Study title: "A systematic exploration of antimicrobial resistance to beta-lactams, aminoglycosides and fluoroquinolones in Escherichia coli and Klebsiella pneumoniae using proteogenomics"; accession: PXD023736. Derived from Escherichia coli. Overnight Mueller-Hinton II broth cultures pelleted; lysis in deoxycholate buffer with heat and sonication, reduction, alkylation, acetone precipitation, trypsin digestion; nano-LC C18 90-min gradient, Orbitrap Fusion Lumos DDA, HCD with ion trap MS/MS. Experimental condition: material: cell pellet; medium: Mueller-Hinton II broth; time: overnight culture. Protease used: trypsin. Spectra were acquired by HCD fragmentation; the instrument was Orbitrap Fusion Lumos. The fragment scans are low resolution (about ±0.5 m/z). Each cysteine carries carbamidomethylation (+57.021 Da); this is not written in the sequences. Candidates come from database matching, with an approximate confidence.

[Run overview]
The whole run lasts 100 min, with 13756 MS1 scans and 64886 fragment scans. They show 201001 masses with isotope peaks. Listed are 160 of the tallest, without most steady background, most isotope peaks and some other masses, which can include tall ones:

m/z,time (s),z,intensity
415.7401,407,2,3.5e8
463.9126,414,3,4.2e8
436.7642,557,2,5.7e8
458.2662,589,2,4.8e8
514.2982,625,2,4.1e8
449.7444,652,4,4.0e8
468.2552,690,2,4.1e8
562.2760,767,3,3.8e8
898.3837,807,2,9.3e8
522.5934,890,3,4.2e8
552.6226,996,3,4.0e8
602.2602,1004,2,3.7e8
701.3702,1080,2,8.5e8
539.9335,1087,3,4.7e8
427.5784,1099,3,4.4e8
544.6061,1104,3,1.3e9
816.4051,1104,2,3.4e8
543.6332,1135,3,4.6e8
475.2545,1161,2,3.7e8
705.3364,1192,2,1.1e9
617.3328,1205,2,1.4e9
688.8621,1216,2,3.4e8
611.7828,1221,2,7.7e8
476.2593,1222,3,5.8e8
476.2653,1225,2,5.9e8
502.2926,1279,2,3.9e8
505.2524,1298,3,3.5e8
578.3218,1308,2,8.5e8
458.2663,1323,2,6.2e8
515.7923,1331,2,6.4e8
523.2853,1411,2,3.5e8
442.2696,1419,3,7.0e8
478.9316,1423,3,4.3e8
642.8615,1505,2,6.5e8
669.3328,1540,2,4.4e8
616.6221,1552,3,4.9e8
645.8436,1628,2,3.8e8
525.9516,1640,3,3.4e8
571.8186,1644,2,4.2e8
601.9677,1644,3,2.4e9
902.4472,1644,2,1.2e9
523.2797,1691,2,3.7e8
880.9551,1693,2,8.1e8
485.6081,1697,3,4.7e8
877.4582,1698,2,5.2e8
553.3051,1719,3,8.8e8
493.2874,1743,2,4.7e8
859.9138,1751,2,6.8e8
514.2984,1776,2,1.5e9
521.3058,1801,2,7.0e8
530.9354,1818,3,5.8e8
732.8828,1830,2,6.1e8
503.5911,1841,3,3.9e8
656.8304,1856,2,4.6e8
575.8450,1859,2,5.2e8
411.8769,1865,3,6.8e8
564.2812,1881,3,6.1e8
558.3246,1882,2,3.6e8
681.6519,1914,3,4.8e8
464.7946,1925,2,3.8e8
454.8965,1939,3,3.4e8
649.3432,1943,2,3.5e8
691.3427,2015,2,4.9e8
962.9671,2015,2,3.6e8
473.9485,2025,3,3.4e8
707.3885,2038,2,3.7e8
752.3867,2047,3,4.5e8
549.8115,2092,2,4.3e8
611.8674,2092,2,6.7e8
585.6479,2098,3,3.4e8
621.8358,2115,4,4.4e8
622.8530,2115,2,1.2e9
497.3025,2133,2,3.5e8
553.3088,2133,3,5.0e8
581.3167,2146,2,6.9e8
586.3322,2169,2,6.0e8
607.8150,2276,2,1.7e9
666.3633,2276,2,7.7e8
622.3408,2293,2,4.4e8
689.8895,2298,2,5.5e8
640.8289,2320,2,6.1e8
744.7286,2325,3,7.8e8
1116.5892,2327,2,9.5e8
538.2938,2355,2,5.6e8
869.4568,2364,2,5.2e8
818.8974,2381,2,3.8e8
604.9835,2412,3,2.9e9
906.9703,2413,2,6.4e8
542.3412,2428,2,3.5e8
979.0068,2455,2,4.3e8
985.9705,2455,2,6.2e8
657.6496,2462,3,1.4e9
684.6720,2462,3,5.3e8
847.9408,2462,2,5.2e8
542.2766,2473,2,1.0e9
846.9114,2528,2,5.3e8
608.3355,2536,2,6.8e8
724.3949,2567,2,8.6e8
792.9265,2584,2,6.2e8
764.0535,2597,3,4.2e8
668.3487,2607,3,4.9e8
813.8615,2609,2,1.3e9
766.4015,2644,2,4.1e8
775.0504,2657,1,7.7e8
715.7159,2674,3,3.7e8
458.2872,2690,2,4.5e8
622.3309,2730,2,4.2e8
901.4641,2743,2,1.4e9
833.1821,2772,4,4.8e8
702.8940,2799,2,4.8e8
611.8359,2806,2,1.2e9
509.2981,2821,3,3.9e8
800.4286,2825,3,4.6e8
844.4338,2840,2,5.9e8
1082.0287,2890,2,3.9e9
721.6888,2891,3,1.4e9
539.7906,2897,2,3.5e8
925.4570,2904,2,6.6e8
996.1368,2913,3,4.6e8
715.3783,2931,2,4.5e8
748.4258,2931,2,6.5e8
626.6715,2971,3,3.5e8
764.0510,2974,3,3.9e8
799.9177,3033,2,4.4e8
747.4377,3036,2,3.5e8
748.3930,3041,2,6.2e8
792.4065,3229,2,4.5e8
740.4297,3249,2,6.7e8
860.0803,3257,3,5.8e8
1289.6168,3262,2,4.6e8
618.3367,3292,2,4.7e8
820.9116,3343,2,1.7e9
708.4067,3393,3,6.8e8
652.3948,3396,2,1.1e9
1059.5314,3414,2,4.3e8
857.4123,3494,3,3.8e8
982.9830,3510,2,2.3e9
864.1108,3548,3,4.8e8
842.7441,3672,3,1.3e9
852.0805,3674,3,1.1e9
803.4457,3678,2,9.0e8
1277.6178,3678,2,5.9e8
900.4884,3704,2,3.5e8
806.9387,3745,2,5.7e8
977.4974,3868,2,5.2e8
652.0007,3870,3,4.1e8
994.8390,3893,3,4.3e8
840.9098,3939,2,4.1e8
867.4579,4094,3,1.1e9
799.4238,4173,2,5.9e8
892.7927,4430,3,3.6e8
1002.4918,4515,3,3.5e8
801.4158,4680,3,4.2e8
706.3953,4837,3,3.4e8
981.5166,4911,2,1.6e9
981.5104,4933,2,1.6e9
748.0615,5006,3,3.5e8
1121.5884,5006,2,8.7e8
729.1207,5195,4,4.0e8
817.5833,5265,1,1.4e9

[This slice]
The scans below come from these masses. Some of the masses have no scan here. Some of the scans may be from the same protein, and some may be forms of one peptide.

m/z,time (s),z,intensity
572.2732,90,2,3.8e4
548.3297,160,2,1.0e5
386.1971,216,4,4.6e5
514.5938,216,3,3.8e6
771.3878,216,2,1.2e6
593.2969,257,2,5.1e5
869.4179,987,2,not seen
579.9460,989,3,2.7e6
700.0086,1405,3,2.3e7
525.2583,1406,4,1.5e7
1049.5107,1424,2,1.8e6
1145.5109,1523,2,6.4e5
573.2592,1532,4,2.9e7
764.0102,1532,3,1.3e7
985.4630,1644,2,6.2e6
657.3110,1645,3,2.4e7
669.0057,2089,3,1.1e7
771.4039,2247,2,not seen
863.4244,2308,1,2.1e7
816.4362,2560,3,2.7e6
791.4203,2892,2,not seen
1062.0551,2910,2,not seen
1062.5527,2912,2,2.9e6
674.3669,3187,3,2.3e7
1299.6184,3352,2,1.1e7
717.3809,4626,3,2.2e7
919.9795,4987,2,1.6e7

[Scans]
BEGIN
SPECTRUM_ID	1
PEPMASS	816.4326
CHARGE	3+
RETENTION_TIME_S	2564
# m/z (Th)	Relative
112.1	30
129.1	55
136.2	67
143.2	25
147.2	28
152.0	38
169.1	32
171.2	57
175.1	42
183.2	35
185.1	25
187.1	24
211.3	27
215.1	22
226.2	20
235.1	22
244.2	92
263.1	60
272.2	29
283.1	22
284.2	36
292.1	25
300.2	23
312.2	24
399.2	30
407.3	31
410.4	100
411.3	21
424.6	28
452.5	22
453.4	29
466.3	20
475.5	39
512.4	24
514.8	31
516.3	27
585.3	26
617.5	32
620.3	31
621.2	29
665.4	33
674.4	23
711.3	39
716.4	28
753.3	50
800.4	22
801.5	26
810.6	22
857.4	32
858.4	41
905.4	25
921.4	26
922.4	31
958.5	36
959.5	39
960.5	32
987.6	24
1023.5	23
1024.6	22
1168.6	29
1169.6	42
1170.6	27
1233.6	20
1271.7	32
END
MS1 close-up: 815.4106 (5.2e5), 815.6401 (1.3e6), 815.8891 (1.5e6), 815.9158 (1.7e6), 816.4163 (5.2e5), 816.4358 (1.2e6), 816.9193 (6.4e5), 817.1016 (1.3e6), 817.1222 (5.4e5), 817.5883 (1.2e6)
Ions assigned: 147.2 (y1), 516.3 (y5), 716.4 (y7), 987.6 (y10), 800.4 (y16++), 169.1 (b2), 292.1 (b5++), 711.3 (b6), 424.6 (b7++), 475.5 (b8++), 674.4 (b12++), 129.1 (y1-H2O), 921.4 (a8), 665.4 (y19+++ or b12-H2O++)
Candidate: APREEQHTPVSDISALTVGQALK [90%]
Source protein: RNA chaperone ProQ (proQ, Q8XCM4)

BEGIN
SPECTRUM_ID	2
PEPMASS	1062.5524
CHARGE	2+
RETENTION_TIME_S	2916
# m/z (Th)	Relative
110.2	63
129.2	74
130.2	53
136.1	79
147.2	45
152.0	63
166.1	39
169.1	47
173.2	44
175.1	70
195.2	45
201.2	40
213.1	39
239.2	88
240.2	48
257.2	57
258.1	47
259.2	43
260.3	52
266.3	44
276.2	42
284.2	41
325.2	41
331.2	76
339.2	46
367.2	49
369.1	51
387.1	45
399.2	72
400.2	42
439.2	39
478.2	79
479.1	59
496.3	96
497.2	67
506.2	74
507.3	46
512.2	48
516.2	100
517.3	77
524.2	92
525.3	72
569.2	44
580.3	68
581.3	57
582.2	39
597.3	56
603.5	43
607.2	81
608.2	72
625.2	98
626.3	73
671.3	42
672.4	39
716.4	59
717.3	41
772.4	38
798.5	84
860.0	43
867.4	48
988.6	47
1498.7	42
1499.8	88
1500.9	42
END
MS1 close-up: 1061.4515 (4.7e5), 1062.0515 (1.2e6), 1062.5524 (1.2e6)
Ions assigned: 147.2 (y1), 260.3 (y2), 331.2 (y3), 516.2 (y5), 716.4 (y7), 1498.7 (y15), 387.1 (b3), 524.2 (b4), 625.2 (b5), 506.2 (b4-H2O), 597.3 (a5 or y6-H2O), 110.2 (imm H)
Candidate: EEQHTPVSDISALTVGQALK as its M+1 isotope [45%] / EEQHTPVSDISALTVGQ(+0.98)ALK [40%] / something else [15%]
Source protein: RNA chaperone ProQ (proQ, Q8XCM4)

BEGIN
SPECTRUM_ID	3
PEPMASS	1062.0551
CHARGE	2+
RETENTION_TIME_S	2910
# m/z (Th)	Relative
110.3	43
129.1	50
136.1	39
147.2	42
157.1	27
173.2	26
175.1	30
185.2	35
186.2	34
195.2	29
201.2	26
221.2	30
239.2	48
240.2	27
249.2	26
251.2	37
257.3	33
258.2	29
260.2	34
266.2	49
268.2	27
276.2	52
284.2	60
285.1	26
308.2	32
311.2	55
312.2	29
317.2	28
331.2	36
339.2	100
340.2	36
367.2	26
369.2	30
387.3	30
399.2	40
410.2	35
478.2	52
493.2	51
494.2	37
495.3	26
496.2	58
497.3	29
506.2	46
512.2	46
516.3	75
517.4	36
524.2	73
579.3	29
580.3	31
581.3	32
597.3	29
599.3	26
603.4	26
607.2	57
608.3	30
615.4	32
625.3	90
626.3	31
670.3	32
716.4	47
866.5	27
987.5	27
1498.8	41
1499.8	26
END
Against scan 1, the neutral mass is about 324.18 Da lighter. The peaks in common include that scan's y1, y5, y7 and y10. Shifted by that mass: that scan's b6 to 387.3 (b3 here).
Ions assigned: 147.2 (y1), 260.2 (y2), 331.2 (y3), 516.3 (y5), 615.4 (y6), 716.4 (y7), 987.5 (y10), 1498.8 (y15), 387.3 (b3), 524.2 (b4), 625.3 (b5), 129.1 (y1-H2O), 599.3 (y12-H2O++), 369.2 (b3-H2O), 506.2 (b4-H2O), 607.2 (b5-H2O), 496.2 (a4), 597.3 (a5), 110.3 (imm H), 626.3 (b5 13C), 1499.8 (y15 13C)
Candidate: EEQHTPVSDISALTVGQALK [99%]
Source protein: RNA chaperone ProQ (proQ, Q8XCM4)

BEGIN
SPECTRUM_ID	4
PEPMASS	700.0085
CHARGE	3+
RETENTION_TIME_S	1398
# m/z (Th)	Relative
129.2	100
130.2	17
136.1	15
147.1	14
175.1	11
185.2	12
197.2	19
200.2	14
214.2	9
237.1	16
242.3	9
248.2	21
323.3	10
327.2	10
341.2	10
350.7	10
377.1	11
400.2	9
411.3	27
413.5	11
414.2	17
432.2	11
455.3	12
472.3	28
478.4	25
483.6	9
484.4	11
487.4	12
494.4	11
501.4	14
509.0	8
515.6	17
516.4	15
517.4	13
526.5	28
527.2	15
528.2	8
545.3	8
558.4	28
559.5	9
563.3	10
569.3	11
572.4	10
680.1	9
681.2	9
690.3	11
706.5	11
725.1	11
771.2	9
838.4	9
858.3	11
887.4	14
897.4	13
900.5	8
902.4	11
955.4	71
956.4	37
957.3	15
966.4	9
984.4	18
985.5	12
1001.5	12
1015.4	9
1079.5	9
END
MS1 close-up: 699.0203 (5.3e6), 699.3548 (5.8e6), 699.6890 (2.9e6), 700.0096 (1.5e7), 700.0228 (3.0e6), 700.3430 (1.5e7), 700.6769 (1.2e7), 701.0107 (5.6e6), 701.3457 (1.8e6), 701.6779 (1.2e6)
Ions assigned: 147.1 (y1), 248.2 (y2), 411.3 (y3), 771.2 (y6), 858.3 (y7), 955.4 (y8), 242.3 (b2), 487.4 (b9++), 572.4 (b11++), 129.2 (y1-H2O), 214.2 (a2), 478.4 (y8++ or b9-H2O++), 136.1 (imm Y), 956.4 (y8 13C)
Candidate: KISVM(+15.99)GHGM(+15.99)GIPSCSIYTK [99%]
Source protein: Purine nucleoside phosphorylase DeoD-type (deoD, P0ABP9)

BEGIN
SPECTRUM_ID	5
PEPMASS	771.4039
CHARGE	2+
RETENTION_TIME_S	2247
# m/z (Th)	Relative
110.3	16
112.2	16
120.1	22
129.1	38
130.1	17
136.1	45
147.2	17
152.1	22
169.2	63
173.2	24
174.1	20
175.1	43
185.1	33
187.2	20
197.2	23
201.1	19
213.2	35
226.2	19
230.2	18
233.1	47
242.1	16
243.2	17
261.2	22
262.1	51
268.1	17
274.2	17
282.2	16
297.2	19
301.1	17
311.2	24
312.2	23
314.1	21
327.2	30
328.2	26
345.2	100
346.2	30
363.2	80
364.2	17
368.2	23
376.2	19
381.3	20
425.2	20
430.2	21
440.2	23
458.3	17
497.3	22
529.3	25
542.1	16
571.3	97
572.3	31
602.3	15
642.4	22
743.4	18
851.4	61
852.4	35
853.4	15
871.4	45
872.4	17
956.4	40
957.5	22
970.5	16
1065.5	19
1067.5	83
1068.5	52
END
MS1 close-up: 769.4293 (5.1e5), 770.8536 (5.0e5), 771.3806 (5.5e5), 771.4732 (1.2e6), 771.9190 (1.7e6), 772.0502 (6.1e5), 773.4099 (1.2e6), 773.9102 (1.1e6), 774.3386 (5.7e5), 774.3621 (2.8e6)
Ions assigned: 175.1 (y1), 425.2 (y3), 851.4 (y7), 1065.5 (y9), 261.2 (b2), 376.2 (b3), 243.2 (b2-H2O), 120.1 (a1), 233.1 (a2), 110.3 (imm H), 852.4 (y7 13C)
Candidate: M(+15.99)IDTTLPLTDIHR [90%]
Source protein: Adenosine deaminase (add, Q8X661)

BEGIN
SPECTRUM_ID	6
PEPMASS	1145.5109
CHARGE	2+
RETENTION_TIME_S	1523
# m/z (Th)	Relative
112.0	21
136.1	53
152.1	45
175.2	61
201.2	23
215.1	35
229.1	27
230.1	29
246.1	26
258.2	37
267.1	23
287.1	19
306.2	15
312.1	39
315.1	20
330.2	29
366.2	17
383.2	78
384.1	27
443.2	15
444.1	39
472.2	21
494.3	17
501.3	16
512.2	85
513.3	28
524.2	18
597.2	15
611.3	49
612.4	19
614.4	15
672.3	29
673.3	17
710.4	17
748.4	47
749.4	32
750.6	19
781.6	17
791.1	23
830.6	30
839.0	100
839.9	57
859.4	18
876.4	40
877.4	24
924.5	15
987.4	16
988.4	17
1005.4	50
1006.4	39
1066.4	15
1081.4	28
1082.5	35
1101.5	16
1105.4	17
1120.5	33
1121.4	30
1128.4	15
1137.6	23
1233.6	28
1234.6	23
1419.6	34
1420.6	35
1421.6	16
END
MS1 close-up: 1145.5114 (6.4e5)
Ions assigned: 175.2 (y1), 246.1 (y2), 383.2 (y3), 512.2 (y4), 611.3 (y5), 748.4 (y6), 876.4 (y7), 1005.4 (y8), 1120.5 (y9), 1233.6 (y10), 1419.6 (y12), 710.4 (y12++), 839.0 (y14++), 924.5 (y16++), 215.1 (b2), 443.2 (b4), 614.4 (b6), 229.1 (y2-NH3), 494.3 (y4-H2O), 859.4 (y7-NH3), 987.4 (y8-H2O), 988.4 (y8-NH3), 597.2 (b6-NH3), 472.2 (a5), 384.1 (y3 13C), 513.3 (y4 13C), 612.4 (y5 13C), 877.4 (y7 13C), 1006.4 (y8 13C), 1121.4 (y9 13C), 1234.6 (y10 13C), 1420.6 (y12 13C)
Candidate: VDLDGNPCGELDEQHVEHAR [99%]
Source protein: RNA chaperone ProQ (proQ, Q8XCM4)

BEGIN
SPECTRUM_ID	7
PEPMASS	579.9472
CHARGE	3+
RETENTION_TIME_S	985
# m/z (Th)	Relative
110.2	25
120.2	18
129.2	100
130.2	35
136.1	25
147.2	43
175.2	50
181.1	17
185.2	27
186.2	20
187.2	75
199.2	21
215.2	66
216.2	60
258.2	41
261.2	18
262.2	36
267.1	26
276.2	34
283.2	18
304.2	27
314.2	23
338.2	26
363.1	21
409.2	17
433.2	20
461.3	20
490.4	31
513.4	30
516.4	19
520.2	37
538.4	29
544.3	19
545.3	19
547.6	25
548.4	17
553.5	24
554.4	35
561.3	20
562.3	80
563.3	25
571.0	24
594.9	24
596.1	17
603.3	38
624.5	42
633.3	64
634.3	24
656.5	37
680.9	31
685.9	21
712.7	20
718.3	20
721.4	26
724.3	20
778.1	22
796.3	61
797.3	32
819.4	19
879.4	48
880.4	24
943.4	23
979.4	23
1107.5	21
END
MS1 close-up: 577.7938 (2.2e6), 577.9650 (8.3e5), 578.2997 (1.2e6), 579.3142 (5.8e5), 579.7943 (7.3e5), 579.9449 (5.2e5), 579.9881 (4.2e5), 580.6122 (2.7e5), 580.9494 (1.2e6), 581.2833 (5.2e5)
Ions assigned: 175.2 (y1), 516.4 (y4), 603.3 (y5), 718.3 (y6), 819.4 (y7), 979.4 (y8), 490.4 (y8++), 1107.5 (y10), 554.4 (y10++), 656.5 (y12++), 215.2 (b2), 314.2 (b3), 409.2 (b4-H2O), 187.2 (a2)
Candidate: DVVIGM(+15.99)GACTDSKVNR [99%]
Source protein: Purine nucleoside phosphorylase DeoD-type (deoD, P0ABP9)

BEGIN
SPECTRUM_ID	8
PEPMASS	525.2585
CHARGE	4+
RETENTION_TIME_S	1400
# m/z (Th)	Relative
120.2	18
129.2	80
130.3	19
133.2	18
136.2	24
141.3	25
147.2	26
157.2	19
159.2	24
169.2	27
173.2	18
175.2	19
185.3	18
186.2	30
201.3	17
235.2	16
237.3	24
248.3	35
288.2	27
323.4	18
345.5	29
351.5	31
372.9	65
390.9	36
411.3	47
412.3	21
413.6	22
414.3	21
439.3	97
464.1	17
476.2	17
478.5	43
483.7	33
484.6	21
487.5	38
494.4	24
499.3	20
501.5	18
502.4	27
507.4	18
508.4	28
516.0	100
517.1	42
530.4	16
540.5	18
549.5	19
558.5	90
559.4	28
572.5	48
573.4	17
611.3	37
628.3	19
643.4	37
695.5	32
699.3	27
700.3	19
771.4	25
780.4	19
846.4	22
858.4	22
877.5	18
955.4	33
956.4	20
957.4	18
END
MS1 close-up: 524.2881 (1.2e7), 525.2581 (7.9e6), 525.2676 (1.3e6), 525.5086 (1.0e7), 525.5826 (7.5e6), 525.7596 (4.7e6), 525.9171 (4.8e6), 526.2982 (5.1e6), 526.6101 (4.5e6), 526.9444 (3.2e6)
Same neutral mass as scan 4, at another charge and at about the same time. Shared peaks include scan 4's b9++, b11++, y1, y2, y3, y6, y7 and y8.
Ions assigned: 147.2 (y1), 248.3 (y2), 411.3 (y3), 611.3 (y5), 771.4 (y6), 858.4 (y7), 955.4 (y8), 288.2 (b5++), 487.5 (b9++), 516.0 (b10++), 572.5 (b11++), 129.2 (y1-H2O), 478.5 (y8++ or b9-H2O++), 136.2 (imm Y), 956.4 (y8 13C)
Candidate: KISVM(+15.99)GHGM(+15.99)GIPSCSIYTK [99%]
Source protein: Purine nucleoside phosphorylase DeoD-type (deoD, P0ABP9)

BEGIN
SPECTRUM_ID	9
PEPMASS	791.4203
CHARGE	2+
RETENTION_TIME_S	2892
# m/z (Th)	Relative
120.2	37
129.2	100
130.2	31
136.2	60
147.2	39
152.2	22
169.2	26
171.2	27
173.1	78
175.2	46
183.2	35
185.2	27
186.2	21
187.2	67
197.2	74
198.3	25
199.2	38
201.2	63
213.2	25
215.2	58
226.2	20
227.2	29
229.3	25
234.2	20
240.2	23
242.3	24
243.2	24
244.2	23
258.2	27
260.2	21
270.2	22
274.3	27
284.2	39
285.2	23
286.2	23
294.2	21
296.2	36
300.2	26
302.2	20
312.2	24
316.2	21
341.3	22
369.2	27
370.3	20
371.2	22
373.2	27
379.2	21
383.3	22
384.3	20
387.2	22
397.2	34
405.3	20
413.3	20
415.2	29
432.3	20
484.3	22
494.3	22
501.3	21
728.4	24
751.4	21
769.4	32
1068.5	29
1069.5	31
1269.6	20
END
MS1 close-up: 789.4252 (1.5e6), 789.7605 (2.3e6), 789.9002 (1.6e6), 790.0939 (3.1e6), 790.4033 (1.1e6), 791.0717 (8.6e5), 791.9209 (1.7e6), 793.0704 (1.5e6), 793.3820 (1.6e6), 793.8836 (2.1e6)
Ions assigned: 147.2 (y1), 260.2 (y2), 373.2 (y3), 501.3 (y4), 751.4 (y6), 1068.5 (y9), 215.2 (b2), 415.2 (b4), 484.3 (y4-NH3), 296.2 (b3-H2O), 397.2 (b4-H2O), 187.2 (a2), 286.2 (a3), 387.2 (a4), 136.2 (imm Y)
Candidate: ITVTVDSDSYQLLK [99%]
Source protein: Antitoxin CcdA (ccdA, P62553)

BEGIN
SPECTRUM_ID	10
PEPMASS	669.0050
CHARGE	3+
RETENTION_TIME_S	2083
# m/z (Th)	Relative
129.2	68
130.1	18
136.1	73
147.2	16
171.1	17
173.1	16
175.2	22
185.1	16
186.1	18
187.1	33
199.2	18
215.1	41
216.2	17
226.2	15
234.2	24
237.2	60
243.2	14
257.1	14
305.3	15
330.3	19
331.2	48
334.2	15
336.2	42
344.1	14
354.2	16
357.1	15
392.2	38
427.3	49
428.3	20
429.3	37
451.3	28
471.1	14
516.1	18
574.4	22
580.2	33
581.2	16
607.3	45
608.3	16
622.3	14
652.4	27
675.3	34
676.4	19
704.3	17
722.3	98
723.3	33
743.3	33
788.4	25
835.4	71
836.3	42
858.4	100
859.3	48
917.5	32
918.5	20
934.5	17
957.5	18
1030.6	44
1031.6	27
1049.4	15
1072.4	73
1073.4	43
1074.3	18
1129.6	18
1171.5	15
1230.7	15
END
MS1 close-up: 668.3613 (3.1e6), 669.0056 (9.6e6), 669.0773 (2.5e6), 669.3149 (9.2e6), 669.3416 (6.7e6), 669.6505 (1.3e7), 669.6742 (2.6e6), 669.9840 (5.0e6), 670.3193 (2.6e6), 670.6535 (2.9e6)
Ions assigned: 175.2 (y1), 331.2 (y3), 574.4 (y5), 675.3 (y6), 788.4 (y7), 917.5 (y8), 1030.6 (y9), 516.1 (y9++), 1129.6 (y10), 1230.7 (y11), 129.2 (b2), 257.1 (b3), 186.1 (b4++), 704.3 (b7), 354.2 (b4-NH3), 957.5 (b10-H2O), 676.4 (y6 13C), 918.5 (y8 13C), 1031.6 (y9 13C)
Candidate: AGQNAM(+15.99)DATVLEITKDGVR [99%]
Source protein: RNA chaperone ProQ (proQ, Q8XCM4)

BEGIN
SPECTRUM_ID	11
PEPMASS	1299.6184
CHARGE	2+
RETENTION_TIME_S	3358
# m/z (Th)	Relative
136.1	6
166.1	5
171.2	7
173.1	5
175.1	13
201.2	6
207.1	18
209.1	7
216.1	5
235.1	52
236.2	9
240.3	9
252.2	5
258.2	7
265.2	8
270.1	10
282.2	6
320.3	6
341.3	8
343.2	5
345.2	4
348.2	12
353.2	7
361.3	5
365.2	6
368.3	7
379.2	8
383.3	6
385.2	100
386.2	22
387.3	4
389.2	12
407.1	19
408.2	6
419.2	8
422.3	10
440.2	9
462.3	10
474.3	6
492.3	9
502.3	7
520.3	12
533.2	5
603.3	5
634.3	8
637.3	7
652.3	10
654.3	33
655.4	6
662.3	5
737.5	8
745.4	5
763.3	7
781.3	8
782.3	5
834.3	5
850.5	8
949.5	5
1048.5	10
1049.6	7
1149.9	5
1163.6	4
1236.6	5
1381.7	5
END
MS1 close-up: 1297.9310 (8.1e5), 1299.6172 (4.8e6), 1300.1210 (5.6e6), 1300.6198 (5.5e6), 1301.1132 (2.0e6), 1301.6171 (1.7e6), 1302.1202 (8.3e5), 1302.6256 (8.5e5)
Ions assigned: 175.1 (y1), 385.2 (y3), 654.3 (y6), 781.3 (y14++), 173.1 (b2), 270.1 (b3), 407.1 (b4), 520.3 (b5), 634.3 (b6), 834.3 (b8), 368.3 (y3-NH3), 637.3 (y6-NH3), 252.2 (b3-H2O), 389.2 (b4-H2O), 502.3 (b5-H2O), 379.2 (a4), 492.3 (a5), 386.2 (y3 13C), 408.2 (b4 13C), 655.4 (y6 13C)
Candidate: ATPHINAEM(+15.99)GDFADVVLM(+15.99)PGDPLR [90%]
Source protein: Purine nucleoside phosphorylase DeoD-type (deoD, P0ABP9)

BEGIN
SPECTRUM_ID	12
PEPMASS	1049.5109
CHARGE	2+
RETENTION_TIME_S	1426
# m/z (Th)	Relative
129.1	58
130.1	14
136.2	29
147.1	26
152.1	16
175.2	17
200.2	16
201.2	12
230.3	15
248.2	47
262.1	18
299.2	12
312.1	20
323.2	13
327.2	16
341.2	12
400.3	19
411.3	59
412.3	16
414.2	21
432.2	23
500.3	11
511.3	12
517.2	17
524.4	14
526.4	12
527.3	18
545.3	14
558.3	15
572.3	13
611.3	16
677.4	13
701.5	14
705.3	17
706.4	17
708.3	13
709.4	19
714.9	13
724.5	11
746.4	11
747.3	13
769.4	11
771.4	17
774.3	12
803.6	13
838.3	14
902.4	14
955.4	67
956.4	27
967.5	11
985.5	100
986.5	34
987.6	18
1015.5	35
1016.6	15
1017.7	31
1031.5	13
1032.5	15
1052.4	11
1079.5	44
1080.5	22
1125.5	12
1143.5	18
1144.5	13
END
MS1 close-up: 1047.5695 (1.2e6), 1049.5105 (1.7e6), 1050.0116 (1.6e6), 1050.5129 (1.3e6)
The same neutral mass as scan 8, in a different charge state and at about the same time. Recurring here: scan 8's y1, y2, y3, y5, y6 and y8.
Ions assigned: 147.1 (y1), 248.2 (y2), 411.3 (y3), 524.4 (y4), 611.3 (y5), 771.4 (y6), 955.4 (y8), 985.5 (y18++), 769.4 (b7), 1143.5 (b11), 129.1 (y1-H2O), 312.1 (b3-NH3), 558.3 (b5-NH3), 400.3 (a4), 1125.5 (y10 or b11-H2O), 136.2 (imm Y), 412.3 (y3 13C), 1144.5 (b11 13C)
Candidate: KISVM(+15.99)GHGM(+15.99)GIPSCSIYTK [99%]
Source protein: Purine nucleoside phosphorylase DeoD-type (deoD, P0ABP9)

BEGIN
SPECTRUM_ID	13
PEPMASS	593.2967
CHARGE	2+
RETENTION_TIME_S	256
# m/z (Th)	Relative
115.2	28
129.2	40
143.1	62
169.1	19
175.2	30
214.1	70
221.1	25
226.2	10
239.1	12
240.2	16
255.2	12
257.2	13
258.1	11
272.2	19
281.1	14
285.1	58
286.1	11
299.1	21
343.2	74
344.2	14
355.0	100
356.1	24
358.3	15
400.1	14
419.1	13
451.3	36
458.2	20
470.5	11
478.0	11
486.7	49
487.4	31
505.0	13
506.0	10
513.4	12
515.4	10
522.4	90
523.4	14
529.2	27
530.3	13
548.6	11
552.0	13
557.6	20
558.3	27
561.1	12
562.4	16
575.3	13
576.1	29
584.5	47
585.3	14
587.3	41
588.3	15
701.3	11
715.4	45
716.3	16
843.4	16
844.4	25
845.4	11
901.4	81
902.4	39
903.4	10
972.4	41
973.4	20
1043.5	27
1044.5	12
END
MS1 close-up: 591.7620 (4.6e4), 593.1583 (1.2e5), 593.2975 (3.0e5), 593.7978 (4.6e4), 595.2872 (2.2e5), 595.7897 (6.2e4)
Ions assigned: 175.2 (y1), 272.2 (y2), 343.2 (y3), 458.2 (y4), 587.3 (y5), 715.4 (y6), 358.3 (y6++), 844.4 (y7), 901.4 (y8), 451.3 (y8++), 972.4 (y9), 486.7 (y9++), 1043.5 (y10), 522.4 (y10++), 143.1 (b2), 214.1 (b3), 285.1 (b4), 843.4 (b9), 255.2 (y2-NH3), 257.2 (a4), 584.5 (prec-H2O++), 588.3 (y5 13C), 716.3 (y6 13C), 845.4 (y7 13C), 902.4 (y8 13C), 973.4 (y9 13C), 1044.5 (y10 13C)
Candidate: AAAAGEKEDAPR [99%]
Source protein: RNA chaperone ProQ (proQ, Q8XCM4)

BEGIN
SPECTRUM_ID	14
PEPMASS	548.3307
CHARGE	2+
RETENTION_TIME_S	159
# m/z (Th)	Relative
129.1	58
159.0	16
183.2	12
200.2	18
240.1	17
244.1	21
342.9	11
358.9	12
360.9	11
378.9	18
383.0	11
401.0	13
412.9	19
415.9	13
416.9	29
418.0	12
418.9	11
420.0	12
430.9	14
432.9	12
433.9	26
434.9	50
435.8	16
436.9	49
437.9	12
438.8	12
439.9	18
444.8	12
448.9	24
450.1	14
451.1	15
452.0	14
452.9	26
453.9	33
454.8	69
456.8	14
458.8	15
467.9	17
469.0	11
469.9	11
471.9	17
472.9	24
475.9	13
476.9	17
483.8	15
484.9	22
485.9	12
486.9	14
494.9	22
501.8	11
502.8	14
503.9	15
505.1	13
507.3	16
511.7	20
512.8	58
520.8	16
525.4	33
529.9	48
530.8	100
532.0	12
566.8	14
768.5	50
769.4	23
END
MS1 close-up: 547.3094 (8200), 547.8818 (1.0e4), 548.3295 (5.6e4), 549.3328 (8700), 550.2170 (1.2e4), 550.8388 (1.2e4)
Ions assigned: 244.1 (y2), 768.5 (y7), 448.9 (y8++), 512.8 (y9++), 200.2 (b2), 129.1 (y1-H2O), 183.2 (b2-NH3), 507.3 (b5-NH3), 769.4 (y7 13C)
Candidate: AQKPVEKAPK [90%]
Source protein: RNA chaperone ProQ (proQ, Q8XCM4)

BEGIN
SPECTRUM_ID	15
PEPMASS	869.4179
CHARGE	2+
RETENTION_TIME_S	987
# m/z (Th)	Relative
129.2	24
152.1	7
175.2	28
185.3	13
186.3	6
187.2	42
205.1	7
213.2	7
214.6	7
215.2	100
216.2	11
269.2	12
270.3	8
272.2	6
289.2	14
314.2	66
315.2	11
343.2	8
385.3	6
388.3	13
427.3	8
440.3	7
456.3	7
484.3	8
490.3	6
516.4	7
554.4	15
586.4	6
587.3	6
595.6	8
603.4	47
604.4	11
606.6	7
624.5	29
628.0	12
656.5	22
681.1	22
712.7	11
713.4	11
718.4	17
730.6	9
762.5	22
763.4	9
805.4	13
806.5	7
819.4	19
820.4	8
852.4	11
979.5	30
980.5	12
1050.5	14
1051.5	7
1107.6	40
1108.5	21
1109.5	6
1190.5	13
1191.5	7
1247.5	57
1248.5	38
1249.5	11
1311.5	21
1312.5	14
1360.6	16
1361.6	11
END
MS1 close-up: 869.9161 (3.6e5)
The same neutral mass as scan 7, at another charge and at about the same time. Shared peaks include that scan's y5, y6, y7, y8, y8++, y10, y10++ and y12++.
Ions assigned: 175.2 (y1), 289.2 (y2), 388.3 (y3), 516.4 (y4), 603.4 (y5), 718.4 (y6), 819.4 (y7), 979.5 (y8), 490.3 (y8++), 1050.5 (y9), 1107.6 (y10), 554.4 (y10++), 628.0 (y11++), 1311.5 (y12), 656.5 (y12++), 762.5 (y14++), 215.2 (b2), 314.2 (b3), 427.3 (b4), 484.3 (b5), 272.2 (y2-NH3), 586.4 (y5-NH3), 187.2 (a2), 456.3 (a5), 604.4 (y5 13C), 820.4 (y7 13C), 980.5 (y8 13C), 1051.5 (y9 13C), 1108.5 (y10 13C), 1312.5 (y12 13C)
Candidate: DVVIGM(+15.99)GACTDSKVNR [99%]
Source protein: Purine nucleoside phosphorylase DeoD-type (deoD, P0ABP9)

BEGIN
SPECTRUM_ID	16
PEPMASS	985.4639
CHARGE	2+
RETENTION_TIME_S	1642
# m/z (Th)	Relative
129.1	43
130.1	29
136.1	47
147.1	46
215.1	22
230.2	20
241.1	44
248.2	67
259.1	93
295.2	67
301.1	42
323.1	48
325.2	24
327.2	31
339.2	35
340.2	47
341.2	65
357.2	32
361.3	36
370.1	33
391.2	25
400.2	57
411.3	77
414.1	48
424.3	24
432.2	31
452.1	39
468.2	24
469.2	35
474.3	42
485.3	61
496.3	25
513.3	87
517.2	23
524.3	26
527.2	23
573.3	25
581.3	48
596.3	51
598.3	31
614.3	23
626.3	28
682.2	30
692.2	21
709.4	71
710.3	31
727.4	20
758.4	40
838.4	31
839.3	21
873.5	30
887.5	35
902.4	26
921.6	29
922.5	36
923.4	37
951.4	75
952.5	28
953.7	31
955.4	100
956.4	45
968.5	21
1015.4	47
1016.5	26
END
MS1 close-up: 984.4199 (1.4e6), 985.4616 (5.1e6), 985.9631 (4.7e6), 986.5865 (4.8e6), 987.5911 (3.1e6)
Relative to scan 4, this peptide measures about 128.09 Da lighter. Shared peaks include scan 4's y1, y2, y3 and y8.
Ions assigned: 147.1 (y1), 248.2 (y2), 411.3 (y3), 524.3 (y4), 955.4 (y8), 902.4 (b9), 1015.4 (b10), 129.1 (y1-H2O), 230.2 (y2-H2O), 136.1 (imm Y), 956.4 (y8 13C), 1016.5 (b10 13C)
Candidate: ISVM(+15.99)GHGM(+15.99)GIPSCSIYTK [90%]
Source protein: Purine nucleoside phosphorylase DeoD-type (deoD, P0ABP9)

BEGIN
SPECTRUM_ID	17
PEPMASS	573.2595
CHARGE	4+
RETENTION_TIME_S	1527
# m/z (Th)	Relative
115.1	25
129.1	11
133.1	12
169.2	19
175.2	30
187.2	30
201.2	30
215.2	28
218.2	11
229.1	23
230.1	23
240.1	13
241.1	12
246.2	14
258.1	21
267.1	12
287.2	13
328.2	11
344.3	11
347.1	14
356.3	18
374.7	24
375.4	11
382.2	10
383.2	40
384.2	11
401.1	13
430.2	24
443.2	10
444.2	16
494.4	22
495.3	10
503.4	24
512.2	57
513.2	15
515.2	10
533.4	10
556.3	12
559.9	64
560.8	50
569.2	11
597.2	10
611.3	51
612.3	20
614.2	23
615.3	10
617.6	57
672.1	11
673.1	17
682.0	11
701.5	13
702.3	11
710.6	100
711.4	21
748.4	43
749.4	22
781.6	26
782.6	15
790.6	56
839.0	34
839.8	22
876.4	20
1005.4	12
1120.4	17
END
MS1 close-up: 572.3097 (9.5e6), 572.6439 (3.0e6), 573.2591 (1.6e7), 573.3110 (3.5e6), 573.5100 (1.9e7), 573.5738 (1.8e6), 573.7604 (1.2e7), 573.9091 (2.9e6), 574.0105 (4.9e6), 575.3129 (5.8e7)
The same neutral mass as scan 6, in a different charge state and at about the same time. Shared peaks include that scan's y4, y5, y6, y7, y8, y9, y12++ and y14++.
Ions assigned: 175.2 (y1), 246.2 (y2), 383.2 (y3), 512.2 (y4), 611.3 (y5), 748.4 (y6), 374.7 (y6++), 876.4 (y7), 1005.4 (y8), 503.4 (y8++), 1120.4 (y9), 617.6 (y10++), 682.0 (y11++), 710.6 (y12++), 790.6 (y13++), 839.0 (y14++), 559.9 (y14+++), 215.2 (b2), 328.2 (b3), 443.2 (b4), 614.2 (b6), 229.1 (y2-NH3), 701.5 (y12-H2O++), 597.2 (b6-NH3), 187.2 (a2), 384.2 (y3 13C), 513.2 (y4 13C), 612.3 (y5 13C), 615.3 (b6 13C), 749.4 (y6 13C)
Candidate: VDLDGNPCGELDEQHVEHAR [99%]
Source protein: RNA chaperone ProQ (proQ, Q8XCM4)

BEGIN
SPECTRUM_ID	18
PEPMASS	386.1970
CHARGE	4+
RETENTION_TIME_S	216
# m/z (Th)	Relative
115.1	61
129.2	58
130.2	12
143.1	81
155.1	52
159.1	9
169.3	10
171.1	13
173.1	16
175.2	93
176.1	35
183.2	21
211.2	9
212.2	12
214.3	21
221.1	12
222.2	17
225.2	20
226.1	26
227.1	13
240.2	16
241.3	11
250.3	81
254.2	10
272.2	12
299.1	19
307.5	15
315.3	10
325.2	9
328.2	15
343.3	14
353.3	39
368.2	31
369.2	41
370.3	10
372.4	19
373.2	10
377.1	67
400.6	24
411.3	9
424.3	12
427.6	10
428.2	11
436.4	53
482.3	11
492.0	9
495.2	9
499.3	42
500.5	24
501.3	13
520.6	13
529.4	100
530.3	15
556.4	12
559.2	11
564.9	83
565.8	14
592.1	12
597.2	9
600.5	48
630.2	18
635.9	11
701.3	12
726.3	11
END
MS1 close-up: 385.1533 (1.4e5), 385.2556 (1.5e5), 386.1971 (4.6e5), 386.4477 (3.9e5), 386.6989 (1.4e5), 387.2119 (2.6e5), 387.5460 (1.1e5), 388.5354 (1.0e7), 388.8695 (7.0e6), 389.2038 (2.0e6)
Ions assigned: 175.2 (y1), 428.2 (y3), 499.3 (y4), 250.3 (y4++), 436.4 (y7++), 529.4 (y9++), 353.3 (y9+++), 564.9 (y10++), 377.1 (y10+++), 600.5 (y11++), 635.9 (y12++), 272.2 (b3), 343.3 (b4), 411.3 (y3-NH3), 254.2 (b3-H2O), 325.2 (b4-H2O), 173.1 (a2)
Candidate: EAAAAAGEKEDAPRR [99%]
Source protein: RNA chaperone ProQ (proQ, Q8XCM4)

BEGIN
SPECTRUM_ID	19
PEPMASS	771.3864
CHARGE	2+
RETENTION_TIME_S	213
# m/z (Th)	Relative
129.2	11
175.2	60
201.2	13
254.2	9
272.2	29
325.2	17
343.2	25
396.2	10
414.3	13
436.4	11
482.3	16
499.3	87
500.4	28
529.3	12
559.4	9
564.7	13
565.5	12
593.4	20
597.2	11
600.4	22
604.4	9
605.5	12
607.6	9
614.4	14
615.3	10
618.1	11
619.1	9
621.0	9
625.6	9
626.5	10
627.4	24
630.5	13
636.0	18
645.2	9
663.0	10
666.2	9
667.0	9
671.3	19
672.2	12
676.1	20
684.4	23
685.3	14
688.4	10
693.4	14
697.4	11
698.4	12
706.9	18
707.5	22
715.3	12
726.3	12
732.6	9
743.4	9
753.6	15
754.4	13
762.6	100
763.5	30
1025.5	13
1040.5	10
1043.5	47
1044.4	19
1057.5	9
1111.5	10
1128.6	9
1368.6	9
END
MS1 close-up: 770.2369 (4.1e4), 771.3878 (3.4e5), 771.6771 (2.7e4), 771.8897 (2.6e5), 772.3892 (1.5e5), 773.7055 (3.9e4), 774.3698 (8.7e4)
The same neutral mass as scan 18, at another charge and at about the same time. Recurring here: that scan's b3, b4, y1, y4, y7++, y9++, y11++ and y12++.
Ions assigned: 175.2 (y1), 499.3 (y4), 614.4 (y5), 743.4 (y6), 436.4 (y7++), 1057.5 (y9), 529.3 (y9++), 1128.6 (y10), 600.4 (y11++), 636.0 (y12++), 706.9 (y14++), 201.2 (b2), 272.2 (b3), 343.2 (b4), 414.3 (b5), 671.3 (b8), 1043.5 (b11), 482.3 (y4-NH3), 1040.5 (y9-NH3), 1111.5 (y10-NH3), 325.2 (b4-H2O), 396.2 (b5-H2O), 1025.5 (b11-H2O), 762.6 (prec-H2O++), 500.4 (y4 13C), 1044.4 (b11 13C)
Candidate: EAAAAAGEKEDAPRR [99%]
Source protein: RNA chaperone ProQ (proQ, Q8XCM4)

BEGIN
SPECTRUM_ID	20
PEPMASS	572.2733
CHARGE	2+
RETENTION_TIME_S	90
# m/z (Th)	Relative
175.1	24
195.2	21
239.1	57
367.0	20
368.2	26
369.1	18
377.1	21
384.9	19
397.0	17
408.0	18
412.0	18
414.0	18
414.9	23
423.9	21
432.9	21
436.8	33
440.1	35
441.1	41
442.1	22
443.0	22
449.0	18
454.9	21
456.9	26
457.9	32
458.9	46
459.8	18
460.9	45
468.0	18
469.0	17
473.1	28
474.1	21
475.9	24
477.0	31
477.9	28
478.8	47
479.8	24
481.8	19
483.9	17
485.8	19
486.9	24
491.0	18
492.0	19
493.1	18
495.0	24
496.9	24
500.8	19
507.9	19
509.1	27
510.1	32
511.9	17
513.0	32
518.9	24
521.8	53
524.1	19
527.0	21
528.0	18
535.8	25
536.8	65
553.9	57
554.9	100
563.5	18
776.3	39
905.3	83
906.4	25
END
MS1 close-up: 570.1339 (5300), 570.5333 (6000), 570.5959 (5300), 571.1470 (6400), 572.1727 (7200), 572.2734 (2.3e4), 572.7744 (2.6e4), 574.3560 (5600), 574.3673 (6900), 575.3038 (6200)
Ions assigned: 175.1 (y1), 776.3 (y7), 905.3 (y8), 521.8 (y9++), 239.1 (b2), 368.2 (b3), 563.5 (prec-H2O++), 906.4 (y8 13C)
Candidate: THEQTTAAER [55%] / something else [45%]
Source protein: Purine nucleoside phosphorylase DeoD-type (deoD, P0ABP9), if the peptide is right

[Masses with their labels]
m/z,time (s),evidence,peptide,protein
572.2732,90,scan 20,THEQTTAAER (uncertain),"deoD, if the peptide is right"
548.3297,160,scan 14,AQKPVEKAPK,proQ
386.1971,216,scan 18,EAAAAAGEKEDAPRR,proQ
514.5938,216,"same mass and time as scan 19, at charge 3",EAAAAAGEKEDAPRR,proQ
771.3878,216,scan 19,EAAAAAGEKEDAPRR,proQ
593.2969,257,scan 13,AAAAGEKEDAPR,proQ
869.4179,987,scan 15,DVVIGM(+15.99)GACTDSKVNR,deoD
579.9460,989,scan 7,DVVIGM(+15.99)GACTDSKVNR,deoD
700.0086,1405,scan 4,KISVM(+15.99)GHGM(+15.99)GIPSCSIYTK,deoD
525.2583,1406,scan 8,KISVM(+15.99)GHGM(+15.99)GIPSCSIYTK,deoD
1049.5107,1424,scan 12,KISVM(+15.99)GHGM(+15.99)GIPSCSIYTK,deoD
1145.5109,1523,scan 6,VDLDGNPCGELDEQHVEHAR,proQ
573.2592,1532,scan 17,VDLDGNPCGELDEQHVEHAR,proQ
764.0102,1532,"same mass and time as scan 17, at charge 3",VDLDGNPCGELDEQHVEHAR,proQ
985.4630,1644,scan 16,ISVM(+15.99)GHGM(+15.99)GIPSCSIYTK,deoD
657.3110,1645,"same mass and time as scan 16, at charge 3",ISVM(+15.99)GHGM(+15.99)GIPSCSIYTK,deoD
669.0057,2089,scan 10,AGQNAM(+15.99)DATVLEITKDGVR,proQ
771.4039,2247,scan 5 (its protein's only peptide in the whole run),M(+15.99)IDTTLPLTDIHR,add (rests on one peptide)
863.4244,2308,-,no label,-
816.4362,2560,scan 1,APREEQHTPVSDISALTVGQALK,proQ
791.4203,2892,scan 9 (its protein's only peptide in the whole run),ITVTVDSDSYQLLK,ccdA (rests on one peptide)
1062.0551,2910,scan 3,EEQHTPVSDISALTVGQALK,proQ
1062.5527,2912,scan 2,EEQHTPVSDISALTVGQALK as its M+1 isotope (uncertain),proQ
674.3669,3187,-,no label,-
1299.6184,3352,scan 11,ATPHINAEM(+15.99)GDFADVVLM(+15.99)PGDPLR,deoD
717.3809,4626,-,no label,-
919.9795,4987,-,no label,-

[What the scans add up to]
- Scans 1, 2, 3, 6, 10, 13, 14, 17, 18 and 19: 7 peptides of RNA chaperone ProQ (proQ, Q8XCM4). These scans cover residues 81-100, 123-137, 158-167, 171-193 and 196-214 of its 232 residues.
- Scans 4, 7, 8, 11, 12, 15 and 16: 4 peptides of Purine nucleoside phosphorylase DeoD-type (deoD, P0ABP9). These scans cover residues 2-25, 57-75 and 103-118 of its 239 residues. Scan 20 may belong here too.